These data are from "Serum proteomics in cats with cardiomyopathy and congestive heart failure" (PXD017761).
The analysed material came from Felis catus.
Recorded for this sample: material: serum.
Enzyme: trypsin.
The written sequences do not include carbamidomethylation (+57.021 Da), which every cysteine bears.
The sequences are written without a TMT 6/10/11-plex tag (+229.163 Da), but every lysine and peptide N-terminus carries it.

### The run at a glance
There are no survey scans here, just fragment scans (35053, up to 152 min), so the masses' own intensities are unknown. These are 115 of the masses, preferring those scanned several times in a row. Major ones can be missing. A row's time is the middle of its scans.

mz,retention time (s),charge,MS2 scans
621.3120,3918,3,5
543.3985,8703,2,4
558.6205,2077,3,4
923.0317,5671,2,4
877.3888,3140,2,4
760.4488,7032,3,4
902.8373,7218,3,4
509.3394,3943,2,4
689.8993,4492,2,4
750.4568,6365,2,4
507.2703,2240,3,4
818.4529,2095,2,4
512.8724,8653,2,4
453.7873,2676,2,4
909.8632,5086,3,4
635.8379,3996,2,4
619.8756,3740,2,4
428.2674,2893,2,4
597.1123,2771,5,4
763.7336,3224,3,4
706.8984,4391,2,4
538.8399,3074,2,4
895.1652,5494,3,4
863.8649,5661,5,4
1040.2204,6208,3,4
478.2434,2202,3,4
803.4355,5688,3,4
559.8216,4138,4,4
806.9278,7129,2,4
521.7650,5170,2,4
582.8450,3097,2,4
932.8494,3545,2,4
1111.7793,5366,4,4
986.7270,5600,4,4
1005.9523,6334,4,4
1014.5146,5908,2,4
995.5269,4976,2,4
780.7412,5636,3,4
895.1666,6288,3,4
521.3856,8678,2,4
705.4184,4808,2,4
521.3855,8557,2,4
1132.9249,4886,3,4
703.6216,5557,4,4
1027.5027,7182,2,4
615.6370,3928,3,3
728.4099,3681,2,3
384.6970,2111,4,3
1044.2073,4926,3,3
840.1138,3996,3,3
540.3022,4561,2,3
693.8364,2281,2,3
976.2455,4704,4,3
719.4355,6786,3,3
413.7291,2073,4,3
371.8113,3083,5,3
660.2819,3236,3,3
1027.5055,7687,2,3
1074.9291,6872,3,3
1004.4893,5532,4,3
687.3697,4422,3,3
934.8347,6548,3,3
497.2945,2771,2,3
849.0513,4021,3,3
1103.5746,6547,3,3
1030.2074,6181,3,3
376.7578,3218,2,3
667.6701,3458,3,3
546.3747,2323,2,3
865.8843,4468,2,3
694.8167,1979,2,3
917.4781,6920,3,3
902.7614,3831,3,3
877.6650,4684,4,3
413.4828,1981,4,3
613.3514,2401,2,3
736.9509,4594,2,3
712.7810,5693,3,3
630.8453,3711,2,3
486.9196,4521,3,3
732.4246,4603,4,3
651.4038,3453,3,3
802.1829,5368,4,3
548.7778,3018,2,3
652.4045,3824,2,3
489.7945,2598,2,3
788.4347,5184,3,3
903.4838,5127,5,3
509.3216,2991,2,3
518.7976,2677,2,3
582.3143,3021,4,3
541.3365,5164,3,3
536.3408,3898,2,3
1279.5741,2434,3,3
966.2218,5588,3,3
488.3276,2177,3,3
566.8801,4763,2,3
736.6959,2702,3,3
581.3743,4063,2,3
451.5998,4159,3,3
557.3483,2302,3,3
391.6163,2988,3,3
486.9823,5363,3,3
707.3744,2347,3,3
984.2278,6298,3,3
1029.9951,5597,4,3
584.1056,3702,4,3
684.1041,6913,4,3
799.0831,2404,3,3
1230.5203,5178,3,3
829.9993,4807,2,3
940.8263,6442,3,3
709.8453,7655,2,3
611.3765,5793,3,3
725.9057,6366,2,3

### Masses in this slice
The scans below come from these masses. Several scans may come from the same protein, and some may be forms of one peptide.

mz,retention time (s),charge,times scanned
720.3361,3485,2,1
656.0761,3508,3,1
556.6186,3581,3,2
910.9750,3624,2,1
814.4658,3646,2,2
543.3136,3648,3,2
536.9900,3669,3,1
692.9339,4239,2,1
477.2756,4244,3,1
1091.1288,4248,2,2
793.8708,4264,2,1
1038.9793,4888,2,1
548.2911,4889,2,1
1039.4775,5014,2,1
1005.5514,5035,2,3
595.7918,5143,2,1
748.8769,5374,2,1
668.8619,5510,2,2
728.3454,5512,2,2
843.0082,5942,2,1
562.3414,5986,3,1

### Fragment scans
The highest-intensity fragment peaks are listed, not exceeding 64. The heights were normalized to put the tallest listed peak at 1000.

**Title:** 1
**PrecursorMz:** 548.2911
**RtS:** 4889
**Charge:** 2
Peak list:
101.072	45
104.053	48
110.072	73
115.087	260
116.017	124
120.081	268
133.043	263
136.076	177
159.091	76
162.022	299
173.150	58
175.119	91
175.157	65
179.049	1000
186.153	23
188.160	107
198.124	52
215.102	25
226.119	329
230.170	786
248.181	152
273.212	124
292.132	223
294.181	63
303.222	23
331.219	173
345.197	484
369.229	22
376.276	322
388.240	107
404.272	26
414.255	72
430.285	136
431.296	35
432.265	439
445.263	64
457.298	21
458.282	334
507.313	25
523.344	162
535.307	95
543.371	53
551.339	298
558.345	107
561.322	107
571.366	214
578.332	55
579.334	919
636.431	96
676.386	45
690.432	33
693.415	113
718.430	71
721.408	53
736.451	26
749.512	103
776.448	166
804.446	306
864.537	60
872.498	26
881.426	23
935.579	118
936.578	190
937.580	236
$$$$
Fragment annotation:
y1: 179.049
b3: 579.334
intact tag: 230.170
b2: 432.265
b5: 804.446
a3: 551.339
immonium F: 120.081
immonium C(cam): 133.043
y2: 292.132
b1: 331.219
a5: 776.448
b3-H2O: 561.322
b2-H2O: 414.255
immonium Q: 101.072
b4: 676.386
a2: 404.272
a1: 303.222
Candidate: TTFPQLC, 99%
From: Serotransferrin (TF, A0ABI7XZV6)

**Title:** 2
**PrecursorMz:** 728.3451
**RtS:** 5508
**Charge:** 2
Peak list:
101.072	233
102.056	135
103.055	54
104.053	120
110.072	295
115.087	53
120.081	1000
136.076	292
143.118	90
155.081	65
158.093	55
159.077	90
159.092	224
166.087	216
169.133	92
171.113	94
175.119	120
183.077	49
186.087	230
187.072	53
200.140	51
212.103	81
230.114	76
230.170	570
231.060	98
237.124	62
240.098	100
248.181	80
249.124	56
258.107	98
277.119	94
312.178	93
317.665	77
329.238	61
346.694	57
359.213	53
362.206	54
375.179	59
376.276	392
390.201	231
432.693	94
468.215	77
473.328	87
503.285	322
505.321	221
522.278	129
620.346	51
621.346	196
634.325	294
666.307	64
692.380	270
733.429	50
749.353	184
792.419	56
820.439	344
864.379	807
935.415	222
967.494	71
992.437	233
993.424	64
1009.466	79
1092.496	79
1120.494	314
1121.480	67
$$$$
Fragment annotation:
immonium F: 120.081
b5: 864.379
intact tag: 230.170
b2: 503.285
b8: 1120.494
b3: 634.325
immonium Q: 101.072
b7: 992.437
b1: 390.201
b6: 935.415
y1: 166.087
b4: 749.353
immonium M: 104.053
a8: 1092.496
y2: 237.124
a1: 362.206
Candidate: CLMDDAGQVAF, 99%
From: Serotransferrin (TF, A0ABI7XZV6)

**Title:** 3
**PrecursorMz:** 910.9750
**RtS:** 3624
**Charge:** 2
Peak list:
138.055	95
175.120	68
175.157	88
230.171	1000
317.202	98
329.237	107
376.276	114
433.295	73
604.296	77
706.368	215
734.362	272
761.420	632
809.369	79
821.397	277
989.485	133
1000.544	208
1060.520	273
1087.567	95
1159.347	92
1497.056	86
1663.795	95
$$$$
Fragment annotation:
intact tag: 230.171
y4: 761.420
b6: 821.397
b9: 1060.520
b5: 734.362
a5: 706.368
y7: 1000.544
b8: 989.485
y1: 376.276
b1: 317.202
y8: 1087.567
Candidate: SSSGWSPAAPQCK, 99%
From: Sushi domain-containing protein (A0ABI7W889)

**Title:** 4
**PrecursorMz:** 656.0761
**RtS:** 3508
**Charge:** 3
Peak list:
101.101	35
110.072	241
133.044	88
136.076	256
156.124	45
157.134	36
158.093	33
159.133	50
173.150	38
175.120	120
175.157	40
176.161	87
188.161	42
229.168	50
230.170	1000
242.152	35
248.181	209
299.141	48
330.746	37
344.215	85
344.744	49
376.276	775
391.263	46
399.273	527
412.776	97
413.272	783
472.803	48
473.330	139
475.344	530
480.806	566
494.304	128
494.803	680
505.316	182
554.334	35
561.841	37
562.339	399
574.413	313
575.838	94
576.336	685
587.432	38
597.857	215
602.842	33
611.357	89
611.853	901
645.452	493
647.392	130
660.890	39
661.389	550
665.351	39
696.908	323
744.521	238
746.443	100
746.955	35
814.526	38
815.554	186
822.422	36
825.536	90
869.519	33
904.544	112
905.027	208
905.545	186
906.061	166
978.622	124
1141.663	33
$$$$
Fragment annotation:
intact tag: 230.170
b6^2: 611.853
b3^2: 413.272
y1: 376.276
b5^2: 576.336
b4^2: 494.803
b7^2: 661.389
y2: 475.344
y4: 645.452
b8^2: 696.908
y3: 574.413
immonium Y: 136.076
immonium H: 110.072
y5: 744.521
y6: 815.554
y7: 978.622
b9^2: 746.443
b3: 825.536
b2^2: 344.744
b1: 587.432
AVA internal: 242.152
b6-H2O^2: 602.842
Candidate: KTHYYAVAVVK, 99%
From: Serotransferrin (TF, A0ABI7XZV6)

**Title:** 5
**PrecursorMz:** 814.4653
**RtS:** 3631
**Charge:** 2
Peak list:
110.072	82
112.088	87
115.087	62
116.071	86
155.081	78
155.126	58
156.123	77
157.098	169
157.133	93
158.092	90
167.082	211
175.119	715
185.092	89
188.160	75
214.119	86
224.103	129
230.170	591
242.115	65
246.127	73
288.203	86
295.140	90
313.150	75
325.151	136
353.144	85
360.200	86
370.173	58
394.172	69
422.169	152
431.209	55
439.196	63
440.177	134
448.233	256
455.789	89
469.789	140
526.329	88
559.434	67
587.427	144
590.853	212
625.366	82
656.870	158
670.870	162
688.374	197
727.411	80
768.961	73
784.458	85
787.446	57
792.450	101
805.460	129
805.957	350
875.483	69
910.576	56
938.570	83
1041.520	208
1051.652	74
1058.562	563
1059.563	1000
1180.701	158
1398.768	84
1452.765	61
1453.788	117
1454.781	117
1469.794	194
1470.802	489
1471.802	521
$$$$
Fragment annotation:
y1: 175.119
intact tag: 230.170
p-NH3^2: 805.957
y3: 448.233
b6^2: 590.853
b7^2: 670.870
b6: 1180.701
b1: 587.427
b4^2: 469.789
p-H2O^2: 805.460
y1-NH3: 158.092
b5^2: 526.329
immonium R-NH3: 112.088
y2: 288.203
b4: 938.570
b8^2: 727.411
b5: 1051.652
a1: 559.434
a4: 910.576
y3-NH3: 431.209
Candidate: KTSYLECIR, 99%
From: Serotransferrin (TF, A0ABI7XZV6)

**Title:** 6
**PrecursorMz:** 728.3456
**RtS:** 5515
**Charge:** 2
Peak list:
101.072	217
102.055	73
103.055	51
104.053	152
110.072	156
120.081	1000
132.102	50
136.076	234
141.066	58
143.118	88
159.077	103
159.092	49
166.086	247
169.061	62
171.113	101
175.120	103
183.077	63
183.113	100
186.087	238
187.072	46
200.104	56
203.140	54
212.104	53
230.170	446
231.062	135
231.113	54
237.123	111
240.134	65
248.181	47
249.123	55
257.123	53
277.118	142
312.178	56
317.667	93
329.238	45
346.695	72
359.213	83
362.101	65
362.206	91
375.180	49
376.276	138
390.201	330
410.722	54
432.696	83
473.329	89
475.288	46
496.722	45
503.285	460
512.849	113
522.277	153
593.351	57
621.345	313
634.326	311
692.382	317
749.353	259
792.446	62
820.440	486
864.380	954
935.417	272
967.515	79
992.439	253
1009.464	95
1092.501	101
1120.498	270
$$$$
The same precursor as scan 2 and at about the same time. The peaks in common include that scan's b3, b4, b5, b6, b7, b8, y1 and y2.
Fragment annotation:
immonium F: 120.081
b5: 864.380
b2: 503.285
intact tag: 230.170
b1: 390.201
b3: 634.326
b6: 935.417
b8: 1120.498
b4: 749.353
b7: 992.439
y1: 166.086
GQ internal: 186.087
immonium Q: 101.072
immonium M: 104.053
DD internal: 231.062
y2: 237.123
DA-CO internal: 159.077
a8: 1092.501
VA internal: 171.113
a1: 362.206
VA-CO internal: 143.118
MDD internal: 362.101
AGQ internal: 257.123
a2: 475.288
DA internal: 187.072
Candidate: CLMDDAGQVAF, 99%
From: Serotransferrin (TF, A0ABI7XZV6)

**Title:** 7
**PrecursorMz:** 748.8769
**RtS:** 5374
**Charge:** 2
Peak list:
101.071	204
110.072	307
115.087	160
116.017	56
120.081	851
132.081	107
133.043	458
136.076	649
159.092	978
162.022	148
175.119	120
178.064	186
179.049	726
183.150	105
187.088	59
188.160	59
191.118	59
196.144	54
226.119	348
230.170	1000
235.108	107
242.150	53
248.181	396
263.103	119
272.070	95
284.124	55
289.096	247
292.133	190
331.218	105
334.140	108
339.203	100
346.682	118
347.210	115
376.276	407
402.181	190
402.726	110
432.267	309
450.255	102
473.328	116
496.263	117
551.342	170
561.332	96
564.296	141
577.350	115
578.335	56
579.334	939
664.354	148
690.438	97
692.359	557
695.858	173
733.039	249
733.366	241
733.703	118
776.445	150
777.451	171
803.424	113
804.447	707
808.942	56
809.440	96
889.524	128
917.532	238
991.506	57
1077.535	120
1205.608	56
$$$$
Compared with scan 1, the neutral mass is about 401.17 Da heavier. Shared peaks include that scan's b1, b2, b3, b5, y1 and y2.
Fragment annotation:
intact tag: 230.170
b3: 579.334
immonium F: 120.081
y1: 179.049
b5: 804.447
immonium C(cam): 133.043
b2: 432.267
b6: 917.532
immonium Q: 101.071
y3-H2O: 402.181
y2: 292.133
a3: 551.342
a5: 776.445
b1: 331.218
PQL internal: 339.203
Candidate: TTFPQLCQLC, 99%
From: Serotransferrin (TF, A0ABI7XZV6)

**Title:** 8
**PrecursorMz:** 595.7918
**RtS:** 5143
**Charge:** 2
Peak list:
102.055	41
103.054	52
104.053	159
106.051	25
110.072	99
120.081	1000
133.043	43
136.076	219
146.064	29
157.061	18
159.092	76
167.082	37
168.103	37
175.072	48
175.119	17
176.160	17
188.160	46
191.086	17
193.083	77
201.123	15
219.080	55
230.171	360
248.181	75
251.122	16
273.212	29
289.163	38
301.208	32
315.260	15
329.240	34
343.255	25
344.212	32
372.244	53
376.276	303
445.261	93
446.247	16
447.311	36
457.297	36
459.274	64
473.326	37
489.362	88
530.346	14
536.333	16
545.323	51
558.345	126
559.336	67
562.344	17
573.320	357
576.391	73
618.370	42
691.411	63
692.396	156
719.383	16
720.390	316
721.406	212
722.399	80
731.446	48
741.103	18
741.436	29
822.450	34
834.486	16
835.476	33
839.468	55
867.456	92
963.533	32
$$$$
Fragment annotation:
immonium F: 120.081
intact tag: 230.171
b4: 573.320
b5: 720.390
immonium M: 104.053
a5: 692.396
b6: 867.456
y2: 193.083
b3: 459.274
a6: 839.468
MS internal: 219.080
b2: 372.244
a4: 545.323
y2-H2O: 175.072
b1: 301.208
a1: 273.212
y1: 106.051
MS-CO internal: 191.086
Candidate: AASNFFMSS, 99%
From: Serotransferrin (TF, A0ABI7XZV6)

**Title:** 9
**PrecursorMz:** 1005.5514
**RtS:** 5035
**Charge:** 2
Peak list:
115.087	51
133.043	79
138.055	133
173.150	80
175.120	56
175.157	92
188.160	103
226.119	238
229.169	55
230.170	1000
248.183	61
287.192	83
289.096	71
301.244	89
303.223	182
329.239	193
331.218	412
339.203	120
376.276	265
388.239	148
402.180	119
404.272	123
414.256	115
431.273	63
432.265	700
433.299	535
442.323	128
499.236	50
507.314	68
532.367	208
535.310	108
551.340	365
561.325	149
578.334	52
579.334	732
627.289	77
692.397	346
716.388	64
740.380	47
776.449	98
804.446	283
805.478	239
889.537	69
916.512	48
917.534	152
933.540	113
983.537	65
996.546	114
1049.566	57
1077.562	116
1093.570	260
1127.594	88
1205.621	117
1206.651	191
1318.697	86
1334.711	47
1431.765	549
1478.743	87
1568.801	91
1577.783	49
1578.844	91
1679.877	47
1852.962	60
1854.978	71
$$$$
Relative to scan 7, the neutral mass is about 513.35 Da heavier. The peaks in common include that scan's b1, b2, b3, b5 and b6. Moved by the same mass: scan 7's y1 to 692.397 (y4 here), y2 to 805.478 (y5 here).
Fragment annotation:
intact tag: 230.170
b3: 579.334
b2: 432.265
y10: 1431.765
y2: 433.299
b1: 331.218
a3: 551.340
y4: 692.397
b5: 804.446
y1: 376.276
y7: 1093.570
y5: 805.478
PQ internal: 226.119
y3: 532.367
y8: 1206.651
a1: 303.223
b6: 917.534
b3-H2O: 561.325
a2: 404.272
PQL internal: 339.203
QLC internal: 402.180
b8: 1205.621
b7: 1077.562
b2-H2O: 414.256
p-H2O^2: 996.546
y6: 933.540
a5: 776.449
y11: 1578.844
b10: 1478.743
b9: 1318.697
immonium C(cam): 133.043
PQLCQ internal: 627.289
CQ internal: 289.096
a6: 889.537
y10^2: 716.388
a7: 1049.566
PQLC internal: 499.236
y6-NH3: 916.512
y9: 1334.711
y12: 1679.877
PQLCQL internal: 740.380
Candidate: TTFPQLCQLCVGK, 99%
From: Serotransferrin (TF, A0ABI7XZV6)

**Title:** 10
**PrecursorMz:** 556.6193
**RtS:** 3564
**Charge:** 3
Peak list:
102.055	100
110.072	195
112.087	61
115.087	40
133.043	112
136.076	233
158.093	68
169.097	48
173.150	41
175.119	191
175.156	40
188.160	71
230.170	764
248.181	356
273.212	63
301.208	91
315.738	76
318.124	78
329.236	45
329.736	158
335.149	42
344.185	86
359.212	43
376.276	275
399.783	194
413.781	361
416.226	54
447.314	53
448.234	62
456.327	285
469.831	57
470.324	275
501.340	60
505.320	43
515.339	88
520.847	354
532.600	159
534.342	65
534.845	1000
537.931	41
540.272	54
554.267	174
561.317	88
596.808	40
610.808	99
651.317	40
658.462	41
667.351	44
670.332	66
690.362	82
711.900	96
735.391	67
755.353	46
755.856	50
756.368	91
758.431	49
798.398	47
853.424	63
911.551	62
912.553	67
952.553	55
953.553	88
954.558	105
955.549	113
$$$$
Fragment annotation:
intact tag: 230.170
immonium Y: 136.076
y1: 175.119
b7^2: 554.267
immonium C(cam): 133.043
immonium E: 102.055
b8^2: 610.808
b1: 301.208
y4: 561.317
b4^2: 344.185
y5: 690.362
y2-NH3: 318.124
y1-NH3: 158.093
b4-NH3: 670.332
a1: 273.212
y6: 853.424
y3: 448.234
immonium R-NH3: 112.087
b5-NH3: 798.398
b9^2: 667.351
y2: 335.149
Candidate: ADRDQYELLCR, 99%
From: Serotransferrin (TF, A0ABI7XZV6)

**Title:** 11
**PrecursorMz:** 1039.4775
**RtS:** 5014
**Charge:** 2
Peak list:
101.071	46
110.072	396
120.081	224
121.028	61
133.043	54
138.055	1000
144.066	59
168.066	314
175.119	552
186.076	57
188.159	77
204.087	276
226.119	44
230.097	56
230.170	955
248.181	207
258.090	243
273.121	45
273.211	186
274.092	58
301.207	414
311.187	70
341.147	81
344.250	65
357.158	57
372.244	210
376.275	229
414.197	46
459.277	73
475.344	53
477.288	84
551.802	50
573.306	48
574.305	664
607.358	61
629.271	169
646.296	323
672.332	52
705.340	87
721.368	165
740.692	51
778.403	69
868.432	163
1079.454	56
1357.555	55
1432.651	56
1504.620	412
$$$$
Compared with scan 8, this peptide measures about 887.37 Da heavier. Recurring here: that scan's b1, b2 and b3.
Fragment annotation:
intact tag: 230.170
b4: 574.305
y1: 175.119
b1: 301.207
y12: 1504.620
y5: 646.296
PC internal: 258.090
immonium F: 120.081
b2: 372.244
a1: 273.211
y5-NH3: 629.271
b5: 721.368
b6: 868.432
b3: 459.277
a2: 344.250
CVP internal: 357.158
y9: 1079.454
b11: 1432.651
PC-CO internal: 230.097
y11: 1357.555
immonium C(cam): 133.043
y2-NH3: 273.121
Candidate: AASN[Deamidated]FFMSSCVPCVDR, 99%
From: Serotransferrin (TF, A0ABI7XZV6)

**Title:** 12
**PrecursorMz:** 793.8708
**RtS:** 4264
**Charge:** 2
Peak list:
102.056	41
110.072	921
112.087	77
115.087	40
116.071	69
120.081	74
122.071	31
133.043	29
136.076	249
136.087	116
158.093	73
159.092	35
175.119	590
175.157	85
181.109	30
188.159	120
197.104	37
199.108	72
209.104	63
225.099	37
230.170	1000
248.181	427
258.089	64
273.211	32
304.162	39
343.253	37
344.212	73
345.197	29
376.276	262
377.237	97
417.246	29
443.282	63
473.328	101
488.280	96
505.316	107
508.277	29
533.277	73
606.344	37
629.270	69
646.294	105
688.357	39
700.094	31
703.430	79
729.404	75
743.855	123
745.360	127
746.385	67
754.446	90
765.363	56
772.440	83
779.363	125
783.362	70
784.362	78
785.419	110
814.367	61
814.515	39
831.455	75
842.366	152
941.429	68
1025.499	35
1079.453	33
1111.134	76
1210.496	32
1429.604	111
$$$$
Compared with scan 11, this peptide measures about 491.21 Da lighter. Shared peaks include that scan's y1, y5 and y9. Shifted by that mass: scan 11's b11 to 941.429 (b6 here).
Fragment annotation:
intact tag: 230.170
y1: 175.119
b5: 842.366
y6: 745.360
y5: 646.294
b1: 377.237
immonium R-NH3: 112.087
immonium F: 120.081
y1-NH3: 158.093
y5-NH3: 629.270
b6: 941.429
y9: 1079.453
y10: 1210.496
immonium C(cam): 133.043
b2: 508.277
Candidate: FMSSCVPCVDR, 99%
From: Serotransferrin (TF, A0ABI7XZV6)

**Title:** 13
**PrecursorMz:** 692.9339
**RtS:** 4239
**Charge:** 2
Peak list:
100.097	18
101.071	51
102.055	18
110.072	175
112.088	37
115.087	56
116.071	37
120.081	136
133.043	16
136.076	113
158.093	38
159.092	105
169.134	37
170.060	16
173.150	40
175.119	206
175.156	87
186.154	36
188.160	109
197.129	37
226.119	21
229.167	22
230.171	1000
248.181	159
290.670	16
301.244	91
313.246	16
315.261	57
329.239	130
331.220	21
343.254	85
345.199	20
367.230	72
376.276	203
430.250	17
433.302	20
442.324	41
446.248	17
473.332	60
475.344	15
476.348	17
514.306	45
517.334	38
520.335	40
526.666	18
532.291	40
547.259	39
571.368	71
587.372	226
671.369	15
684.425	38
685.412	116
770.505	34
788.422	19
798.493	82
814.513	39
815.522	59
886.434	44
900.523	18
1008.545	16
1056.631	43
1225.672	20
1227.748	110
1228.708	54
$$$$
Fragment annotation:
intact tag: 230.171
y3: 587.372
y1: 376.276
b1: 329.239
b4: 685.412
a1: 301.244
b5: 798.493
b3: 571.368
y7: 1056.631
b2: 442.324
p-NH3^2: 684.425
a5: 770.505
immonium E: 102.055
Candidate: VLENLPNK, 98%
From: Serotransferrin (TF, A0ABI7XZV6)

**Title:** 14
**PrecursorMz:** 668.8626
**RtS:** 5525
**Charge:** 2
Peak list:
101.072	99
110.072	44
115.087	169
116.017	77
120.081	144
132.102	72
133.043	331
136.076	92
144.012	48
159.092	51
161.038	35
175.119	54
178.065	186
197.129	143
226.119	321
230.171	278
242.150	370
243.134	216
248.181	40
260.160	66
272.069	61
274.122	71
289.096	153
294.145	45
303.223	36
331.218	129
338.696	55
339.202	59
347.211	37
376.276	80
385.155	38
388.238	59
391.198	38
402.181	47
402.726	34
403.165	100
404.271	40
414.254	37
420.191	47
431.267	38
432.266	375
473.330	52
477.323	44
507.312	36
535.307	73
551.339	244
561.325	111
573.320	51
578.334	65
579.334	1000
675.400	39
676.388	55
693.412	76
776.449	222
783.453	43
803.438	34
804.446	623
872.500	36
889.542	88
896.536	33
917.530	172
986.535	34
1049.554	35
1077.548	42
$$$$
Against scan 7, the neutral mass is about 160.03 Da lighter. Shared peaks include scan 7's b1, b2, b3, b5 and b6. Shifted by that mass: that scan's y2 to 132.102 (y1 here).
Fragment annotation:
b3: 579.334
b5: 804.446
b2: 432.266
y2-H2O: 242.150
immonium C(cam): 133.043
PQ internal: 226.119
intact tag: 230.171
a3: 551.339
a5: 776.449
y2-NH3: 243.134
b6: 917.530
CQ internal: 289.096
immonium F: 120.081
b1: 331.218
b3-H2O: 561.325
y3-NH3: 403.165
immonium Q: 101.072
y1: 132.102
LC internal: 274.122
y2: 260.160
PQL internal: 339.202
b4: 676.388
y3: 420.191
y3-H2O: 402.181
a2: 404.271
b2-H2O: 414.254
a1: 303.223
Candidate: TTFPQLCQL, 99%
From: Serotransferrin (TF, A0ABI7XZV6)

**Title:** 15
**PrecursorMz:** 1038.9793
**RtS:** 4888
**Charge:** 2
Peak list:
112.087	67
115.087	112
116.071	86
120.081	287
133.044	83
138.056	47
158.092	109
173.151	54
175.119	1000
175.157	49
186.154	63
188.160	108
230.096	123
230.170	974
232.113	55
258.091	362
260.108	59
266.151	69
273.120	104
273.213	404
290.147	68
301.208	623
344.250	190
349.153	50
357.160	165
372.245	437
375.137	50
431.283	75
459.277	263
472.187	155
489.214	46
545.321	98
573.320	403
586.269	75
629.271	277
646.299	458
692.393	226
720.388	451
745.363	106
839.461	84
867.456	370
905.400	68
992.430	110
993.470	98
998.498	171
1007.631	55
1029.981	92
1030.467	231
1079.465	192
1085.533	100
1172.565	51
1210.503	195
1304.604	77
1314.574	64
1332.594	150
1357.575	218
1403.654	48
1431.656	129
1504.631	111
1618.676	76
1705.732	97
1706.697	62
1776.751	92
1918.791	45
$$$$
Relative to scan 11, this peptide measures about 1.00 Da lighter. The peaks in common include that scan's b1, b2, b3, y1, y5, y9, y11 and y12. Moved by the same mass: that scan's b4 to 573.320, b5 to 720.388, b11 to 1431.656.
Fragment annotation:
y1: 175.119
intact tag: 230.170
b1: 301.208
y5: 646.299
b5: 720.388
b2: 372.245
a1: 273.213
b4: 573.320
b6: 867.456
PC internal: 258.091
immonium F: 120.081
y5-NH3: 629.271
b3: 459.277
p-NH3^2: 1030.467
a5: 692.393
y11: 1357.575
y10: 1210.503
y9: 1079.465
a2: 344.250
b7: 998.498
CVP internal: 357.160
PCVD internal: 472.187
b10: 1332.594
b11: 1431.656
PC-CO internal: 230.096
y12: 1504.631
y8: 992.430
y1-NH3: 158.092
y6: 745.363
y2-NH3: 273.120
b8: 1085.533
a4: 545.321
y15: 1776.751
p-H2O^2: 1029.981
a6: 839.461
immonium C(cam): 133.044
a10: 1304.604
y13: 1618.676
a3: 431.283
y2: 290.147
y7: 905.400
immonium R-NH3: 112.087
b10-H2O: 1314.574
CV internal: 260.108
CV-CO internal: 232.113
b9: 1172.565
SNF internal: 349.153
Candidate: AASNFFMSSCVPCVDR, 99%
From: Serotransferrin (TF, A0ABI7XZV6)

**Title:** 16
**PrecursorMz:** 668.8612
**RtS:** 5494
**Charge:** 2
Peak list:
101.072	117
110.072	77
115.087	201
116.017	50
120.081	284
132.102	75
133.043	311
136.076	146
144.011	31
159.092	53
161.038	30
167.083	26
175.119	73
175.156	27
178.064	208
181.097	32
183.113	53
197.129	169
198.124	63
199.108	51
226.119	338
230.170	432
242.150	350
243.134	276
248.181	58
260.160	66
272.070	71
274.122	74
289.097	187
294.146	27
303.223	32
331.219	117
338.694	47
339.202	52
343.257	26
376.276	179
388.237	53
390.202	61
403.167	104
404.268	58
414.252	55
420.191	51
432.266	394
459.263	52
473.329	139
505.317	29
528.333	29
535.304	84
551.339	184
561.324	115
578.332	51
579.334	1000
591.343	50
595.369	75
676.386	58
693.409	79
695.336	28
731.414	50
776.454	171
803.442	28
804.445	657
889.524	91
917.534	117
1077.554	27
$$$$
The same precursor as scan 14. Shared peaks include scan 14's b2, b3, b4, b5, b6, y1, y2 and y3.
Fragment annotation:
b3: 579.334
b5: 804.445
intact tag: 230.170
b2: 432.266
y2-H2O: 242.150
PQ internal: 226.119
immonium C(cam): 133.043
immonium F: 120.081
y2-NH3: 243.134
CQ internal: 289.097
a3: 551.339
a5: 776.454
b1: 331.219
b6: 917.534
immonium Q: 101.072
b3-H2O: 561.324
y3-NH3: 403.167
y1: 132.102
LC internal: 274.122
y2: 260.160
PQ-CO internal: 198.124
b4: 676.386
a2: 404.268
b2-H2O: 414.252
PQL internal: 339.202
y3: 420.191
a1: 303.223
b7: 1077.554
Candidate: TTFPQLCQL, 99%
From: Serotransferrin (TF, A0ABI7XZV6)

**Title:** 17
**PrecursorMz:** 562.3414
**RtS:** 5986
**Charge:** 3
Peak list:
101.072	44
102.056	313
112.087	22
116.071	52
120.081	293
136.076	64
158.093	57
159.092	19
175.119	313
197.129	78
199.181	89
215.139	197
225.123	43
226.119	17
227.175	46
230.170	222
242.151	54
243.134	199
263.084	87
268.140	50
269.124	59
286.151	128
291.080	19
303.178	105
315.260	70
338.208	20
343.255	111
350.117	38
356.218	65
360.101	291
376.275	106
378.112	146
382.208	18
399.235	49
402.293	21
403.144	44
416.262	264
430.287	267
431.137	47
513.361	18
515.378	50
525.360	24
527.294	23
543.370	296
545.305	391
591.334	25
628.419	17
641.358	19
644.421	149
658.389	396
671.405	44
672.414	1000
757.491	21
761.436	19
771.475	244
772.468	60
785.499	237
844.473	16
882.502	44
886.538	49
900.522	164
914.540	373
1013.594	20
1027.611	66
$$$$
Fragment annotation:
b4: 672.414
y5: 658.389
y4: 545.305
b6: 914.540
y1: 175.119
immonium E: 102.056
b3: 543.370
b2: 430.287
y3: 416.262
y6: 771.475
b5: 785.499
intact tag: 230.170
LE internal: 243.134
LE-CO internal: 215.139
y7: 900.522
a4: 644.421
y2-NH3: 286.151
b1: 343.255
y2: 303.178
LL-CO internal: 199.181
a1: 315.260
LEI internal: 356.218
y1-NH3: 158.093
LQ internal: 242.151
a3: 515.378
y3-NH3: 399.235
LL internal: 227.175
y7-H2O: 882.502
immonium Q: 101.072
LE-H2O internal: 225.123
b3-H2O: 525.360
y4-H2O: 527.294
immonium R-NH3: 112.087
a2: 402.293
y8: 1013.594
LEI-H2O internal: 338.208
y5-NH3: 641.358
Candidate: LSLEIELLELQR, 99%
From: Sushi domain-containing protein (A0ABI7W889)

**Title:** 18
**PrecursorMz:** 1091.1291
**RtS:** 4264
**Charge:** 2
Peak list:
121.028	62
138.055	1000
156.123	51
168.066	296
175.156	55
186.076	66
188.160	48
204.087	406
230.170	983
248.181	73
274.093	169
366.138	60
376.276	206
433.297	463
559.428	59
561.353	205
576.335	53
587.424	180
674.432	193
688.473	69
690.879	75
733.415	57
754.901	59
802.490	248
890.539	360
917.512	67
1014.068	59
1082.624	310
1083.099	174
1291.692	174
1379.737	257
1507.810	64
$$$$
Fragment annotation:
intact tag: 230.170
y2: 433.297
b4: 890.539
p-NH3^2: 1082.624
b8: 1379.737
y5: 802.490
y1: 376.276
y3: 561.353
y4: 674.432
b1: 587.424
b2: 688.473
y6: 917.512
b9: 1507.810
a1: 559.428
b6^2: 576.335
Candidate: KTSDFNLDQLQGK, 99%
From: Serotransferrin (TF, A0ABI7XZV6)

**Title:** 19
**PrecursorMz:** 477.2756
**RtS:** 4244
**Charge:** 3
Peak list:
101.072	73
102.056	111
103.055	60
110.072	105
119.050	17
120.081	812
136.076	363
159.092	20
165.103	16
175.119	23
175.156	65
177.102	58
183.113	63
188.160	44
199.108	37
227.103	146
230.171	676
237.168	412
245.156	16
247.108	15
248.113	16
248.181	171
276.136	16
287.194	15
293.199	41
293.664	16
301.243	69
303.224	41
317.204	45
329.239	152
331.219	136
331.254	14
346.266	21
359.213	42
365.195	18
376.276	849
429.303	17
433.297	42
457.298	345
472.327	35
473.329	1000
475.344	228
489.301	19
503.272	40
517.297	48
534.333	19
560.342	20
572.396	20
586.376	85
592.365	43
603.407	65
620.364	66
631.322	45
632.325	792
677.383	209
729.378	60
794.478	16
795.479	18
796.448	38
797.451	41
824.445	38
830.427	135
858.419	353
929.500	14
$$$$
Fragment annotation:
y2: 473.329
y1: 376.276
b3: 632.325
intact tag: 230.171
y2^2: 237.168
b5: 858.419
PE internal: 227.103
b1: 331.219
a5: 830.427
immonium E: 102.056
b4: 729.378
b2: 517.297
a1: 303.224
PE-CO internal: 199.108
immonium W: 159.092
y3: 572.396
a2: 489.301
Candidate: TWDPEVPK, 99%
From: Sushi domain-containing protein (A0ABI7W889)

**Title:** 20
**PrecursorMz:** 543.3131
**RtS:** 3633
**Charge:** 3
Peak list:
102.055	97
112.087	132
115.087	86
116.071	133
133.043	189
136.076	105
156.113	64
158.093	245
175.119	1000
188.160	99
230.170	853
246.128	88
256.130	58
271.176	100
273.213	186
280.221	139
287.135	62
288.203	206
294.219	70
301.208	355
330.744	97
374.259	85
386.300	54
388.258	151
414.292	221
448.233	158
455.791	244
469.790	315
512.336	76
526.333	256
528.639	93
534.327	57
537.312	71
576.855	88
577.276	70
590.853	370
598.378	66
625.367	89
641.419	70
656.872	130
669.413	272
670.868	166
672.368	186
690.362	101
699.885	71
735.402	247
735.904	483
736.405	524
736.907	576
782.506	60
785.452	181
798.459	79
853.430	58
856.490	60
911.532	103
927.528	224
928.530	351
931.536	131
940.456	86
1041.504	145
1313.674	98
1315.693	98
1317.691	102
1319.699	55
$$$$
The same neutral mass as scan 5, at another charge and at about the same time. Recurring here: that scan's b4^2, b5^2, b6^2, b7^2, y1, y2 and y3.
Fragment annotation:
y1: 175.119
intact tag: 230.170
b6^2: 590.853
b4^2: 469.790
b5^2: 526.333
y1-NH3: 158.093
y2: 288.203
immonium C(cam): 133.043
b7^2: 670.868
y3: 448.233
b3^2: 388.258
y8: 1041.504
immonium R-NH3: 112.087
immonium Y: 136.076
y5: 690.362
y2-NH3: 271.176
immonium E: 102.055
y7: 940.456
p-H2O^3: 537.312
y4: 577.276
b1^2: 294.219
y6: 853.430
Candidate: KTSYLECIR, 99%
From: Serotransferrin (TF, A0ABI7XZV6)
Another precursor seems to contribute: ALPSAIER [z=2] - b2 414.292, b4 598.378, b5 669.413, y6 672.368, y7 785.452

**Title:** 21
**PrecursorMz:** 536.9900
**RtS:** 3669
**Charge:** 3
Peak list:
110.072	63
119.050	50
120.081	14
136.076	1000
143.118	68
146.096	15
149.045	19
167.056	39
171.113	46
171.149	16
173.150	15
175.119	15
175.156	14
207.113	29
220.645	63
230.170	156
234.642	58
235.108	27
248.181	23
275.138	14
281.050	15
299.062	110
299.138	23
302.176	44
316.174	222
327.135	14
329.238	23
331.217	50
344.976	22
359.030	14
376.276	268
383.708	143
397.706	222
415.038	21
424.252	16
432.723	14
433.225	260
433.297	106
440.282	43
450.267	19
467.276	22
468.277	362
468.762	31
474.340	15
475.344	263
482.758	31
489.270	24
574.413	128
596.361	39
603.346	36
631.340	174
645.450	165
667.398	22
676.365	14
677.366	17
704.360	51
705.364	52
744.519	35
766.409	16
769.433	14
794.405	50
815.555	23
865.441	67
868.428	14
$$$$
Compared with scan 4, this peptide measures about 357.26 Da lighter. The peaks in common include scan 4's y1, y2, y3, y4, y5 and y6. Shifted by that mass, divided by the ion's charge: that scan's b3 to 468.277 (b2 here), b3^2 to 234.642 (b2^2 here), b4^2 to 316.174 (b3^2 here), b5^2 to 397.706 (b4^2 here), b6^2 to 433.225 (b5^2 here).
Fragment annotation:
immonium Y: 136.076
b2: 468.277
y1: 376.276
y2: 475.344
b5^2: 433.225
b4^2: 397.706
b3^2: 316.174
b3: 631.340
y4: 645.450
intact tag: 230.170
y3: 574.413
AV-CO internal: 143.118
b5: 865.441
immonium H: 110.072
b2^2: 234.642
b4: 794.405
b1: 331.217
AV internal: 171.113
a2: 440.282
a3: 603.346
y5: 744.519
b6^2: 482.758
YA-CO internal: 207.113
YA internal: 235.108
y6: 815.555
YY-CO internal: 299.138
b2-H2O: 450.267
a4: 766.409
YY internal: 327.135
Candidate: THYYAVAVVK, 99%
From: Serotransferrin (TF, A0ABI7XZV6)

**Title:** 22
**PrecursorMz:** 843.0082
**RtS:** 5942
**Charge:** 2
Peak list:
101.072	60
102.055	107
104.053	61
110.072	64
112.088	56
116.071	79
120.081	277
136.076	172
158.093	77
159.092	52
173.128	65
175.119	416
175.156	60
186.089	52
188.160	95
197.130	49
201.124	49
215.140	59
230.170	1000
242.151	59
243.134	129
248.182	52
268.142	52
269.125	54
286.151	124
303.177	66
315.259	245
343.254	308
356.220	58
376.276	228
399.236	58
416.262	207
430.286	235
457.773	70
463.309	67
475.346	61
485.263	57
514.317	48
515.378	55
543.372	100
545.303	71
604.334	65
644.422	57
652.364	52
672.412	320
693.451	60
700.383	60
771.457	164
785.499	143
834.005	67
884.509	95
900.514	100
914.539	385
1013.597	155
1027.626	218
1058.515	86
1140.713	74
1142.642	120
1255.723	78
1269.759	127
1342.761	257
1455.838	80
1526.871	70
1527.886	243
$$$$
The same neutral mass as scan 17, in a different charge state. Recurring here: that scan's b5, b6, y1, y2, y3, y4, y7 and y8.
Fragment annotation:
intact tag: 230.170
y1: 175.119
b6: 914.539
b4: 672.412
b1: 343.254
y11: 1342.761
a1: 315.259
b2: 430.286
b7: 1027.626
y3: 416.262
y8: 1013.597
b5: 785.499
LE internal: 243.134
b9: 1269.759
y2-NH3: 286.151
y9: 1142.642
immonium E: 102.055
b3: 543.372
y7: 900.514
y10: 1255.723
y1-NH3: 158.093
b8: 1140.713
y4: 545.303
p-H2O^2: 834.005
y2: 303.177
SL-CO internal: 173.128
immonium Q: 101.072
LQ internal: 242.151
LE-CO internal: 215.140
LEI internal: 356.220
y3-NH3: 399.236
a4: 644.422
LEIE internal: 485.263
immonium R-NH3: 112.088
a3: 515.378
SL internal: 201.124
Candidate: LSLEIELLELQR, 99%
From: Sushi domain-containing protein (A0ABI7W889)

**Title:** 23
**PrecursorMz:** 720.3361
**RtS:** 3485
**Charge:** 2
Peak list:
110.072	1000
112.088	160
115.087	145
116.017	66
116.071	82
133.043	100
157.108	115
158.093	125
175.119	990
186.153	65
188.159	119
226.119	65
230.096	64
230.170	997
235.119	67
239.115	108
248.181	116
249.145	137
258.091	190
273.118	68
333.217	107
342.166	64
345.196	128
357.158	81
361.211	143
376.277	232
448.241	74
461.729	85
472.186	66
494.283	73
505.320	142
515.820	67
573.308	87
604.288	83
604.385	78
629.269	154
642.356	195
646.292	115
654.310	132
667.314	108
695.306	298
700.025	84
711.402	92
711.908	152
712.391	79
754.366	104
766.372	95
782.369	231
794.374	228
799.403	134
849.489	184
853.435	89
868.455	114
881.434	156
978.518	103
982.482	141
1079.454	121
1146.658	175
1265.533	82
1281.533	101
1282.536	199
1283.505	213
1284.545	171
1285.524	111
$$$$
Compared with scan 12, this peptide measures about 147.07 Da lighter. Recurring here: that scan's y1, y5 and y9. Shifted by that mass: that scan's b2 to 361.211 (b1 here), b5 to 695.306 (b4 here), b6 to 794.374 (b5 here).
Fragment annotation:
intact tag: 230.170
y1: 175.119
b4: 695.306
b5: 794.374
immonium R-NH3: 112.088
y5-NH3: 629.269
b1: 361.211
y1-NH3: 158.093
y9: 1079.454
y5: 646.292
y1-H2O: 157.108
a4: 667.314
a1: 333.217
immonium C(cam): 133.043
a5: 766.372
b9: 1265.533
CVP internal: 357.158
b2: 448.241
y2-NH3: 273.118
PCVD internal: 472.186
Candidate: MSSCVPCVDR, 99%
From: Serotransferrin (TF, A0ABI7XZV6)

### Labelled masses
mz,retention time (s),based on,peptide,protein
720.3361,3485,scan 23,MSSCVPCVDR,Serotransferrin (A0ABI7XZV6)
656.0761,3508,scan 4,KTHYYAVAVVK,Serotransferrin (A0ABI7XZV6)
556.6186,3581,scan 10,ADRDQYELLCR,Serotransferrin (A0ABI7XZV6)
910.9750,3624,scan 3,SSSGWSPAAPQCK,Sushi domain-containing protein (A0ABI7W889)
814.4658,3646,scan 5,KTSYLECIR,Serotransferrin (A0ABI7XZV6)
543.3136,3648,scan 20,KTSYLECIR,Serotransferrin (A0ABI7XZV6)
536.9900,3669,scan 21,THYYAVAVVK,Serotransferrin (A0ABI7XZV6)
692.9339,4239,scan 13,VLENLPNK,Serotransferrin (A0ABI7XZV6)
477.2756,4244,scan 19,TWDPEVPK,Sushi domain-containing protein (A0ABI7W889)
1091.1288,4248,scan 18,KTSDFNLDQLQGK,Serotransferrin (A0ABI7XZV6)
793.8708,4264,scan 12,FMSSCVPCVDR,Serotransferrin (A0ABI7XZV6)
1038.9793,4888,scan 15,AASNFFMSSCVPCVDR,Serotransferrin (A0ABI7XZV6)
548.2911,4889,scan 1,TTFPQLC,Serotransferrin (A0ABI7XZV6)
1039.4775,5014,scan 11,AASN[Deamidated]FFMSSCVPCVDR,Serotransferrin (A0ABI7XZV6)
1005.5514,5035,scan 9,TTFPQLCQLCVGK,Serotransferrin (A0ABI7XZV6)
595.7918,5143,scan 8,AASNFFMSS,Serotransferrin (A0ABI7XZV6)
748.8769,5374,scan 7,TTFPQLCQLC,Serotransferrin (A0ABI7XZV6)
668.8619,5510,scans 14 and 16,TTFPQLCQL,Serotransferrin (A0ABI7XZV6)
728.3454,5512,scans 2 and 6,CLMDDAGQVAF,Serotransferrin (A0ABI7XZV6)
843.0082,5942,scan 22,LSLEIELLELQR,Sushi domain-containing protein (A0ABI7W889)
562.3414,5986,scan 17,LSLEIELLELQR,Sushi domain-containing protein (A0ABI7W889)

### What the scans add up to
- Scans 1, 2, 4, 5, 6, 7, 8, 9, 10, 11, 12, 13, 14, 15, 16, 18, 20, 21 and 23: 15 peptides of Serotransferrin (TF, A0ABI7XZV6). These scans cover residues 61-69, 111-134, 168-196, 218-228 and 234-252 of its 708 residues.
- Scans 3, 17, 19 and 22: 3 peptides of Sushi domain-containing protein (A0ABI7W889). These scans cover residues 74-86, 135-142 and 179-190 of its 202 residues.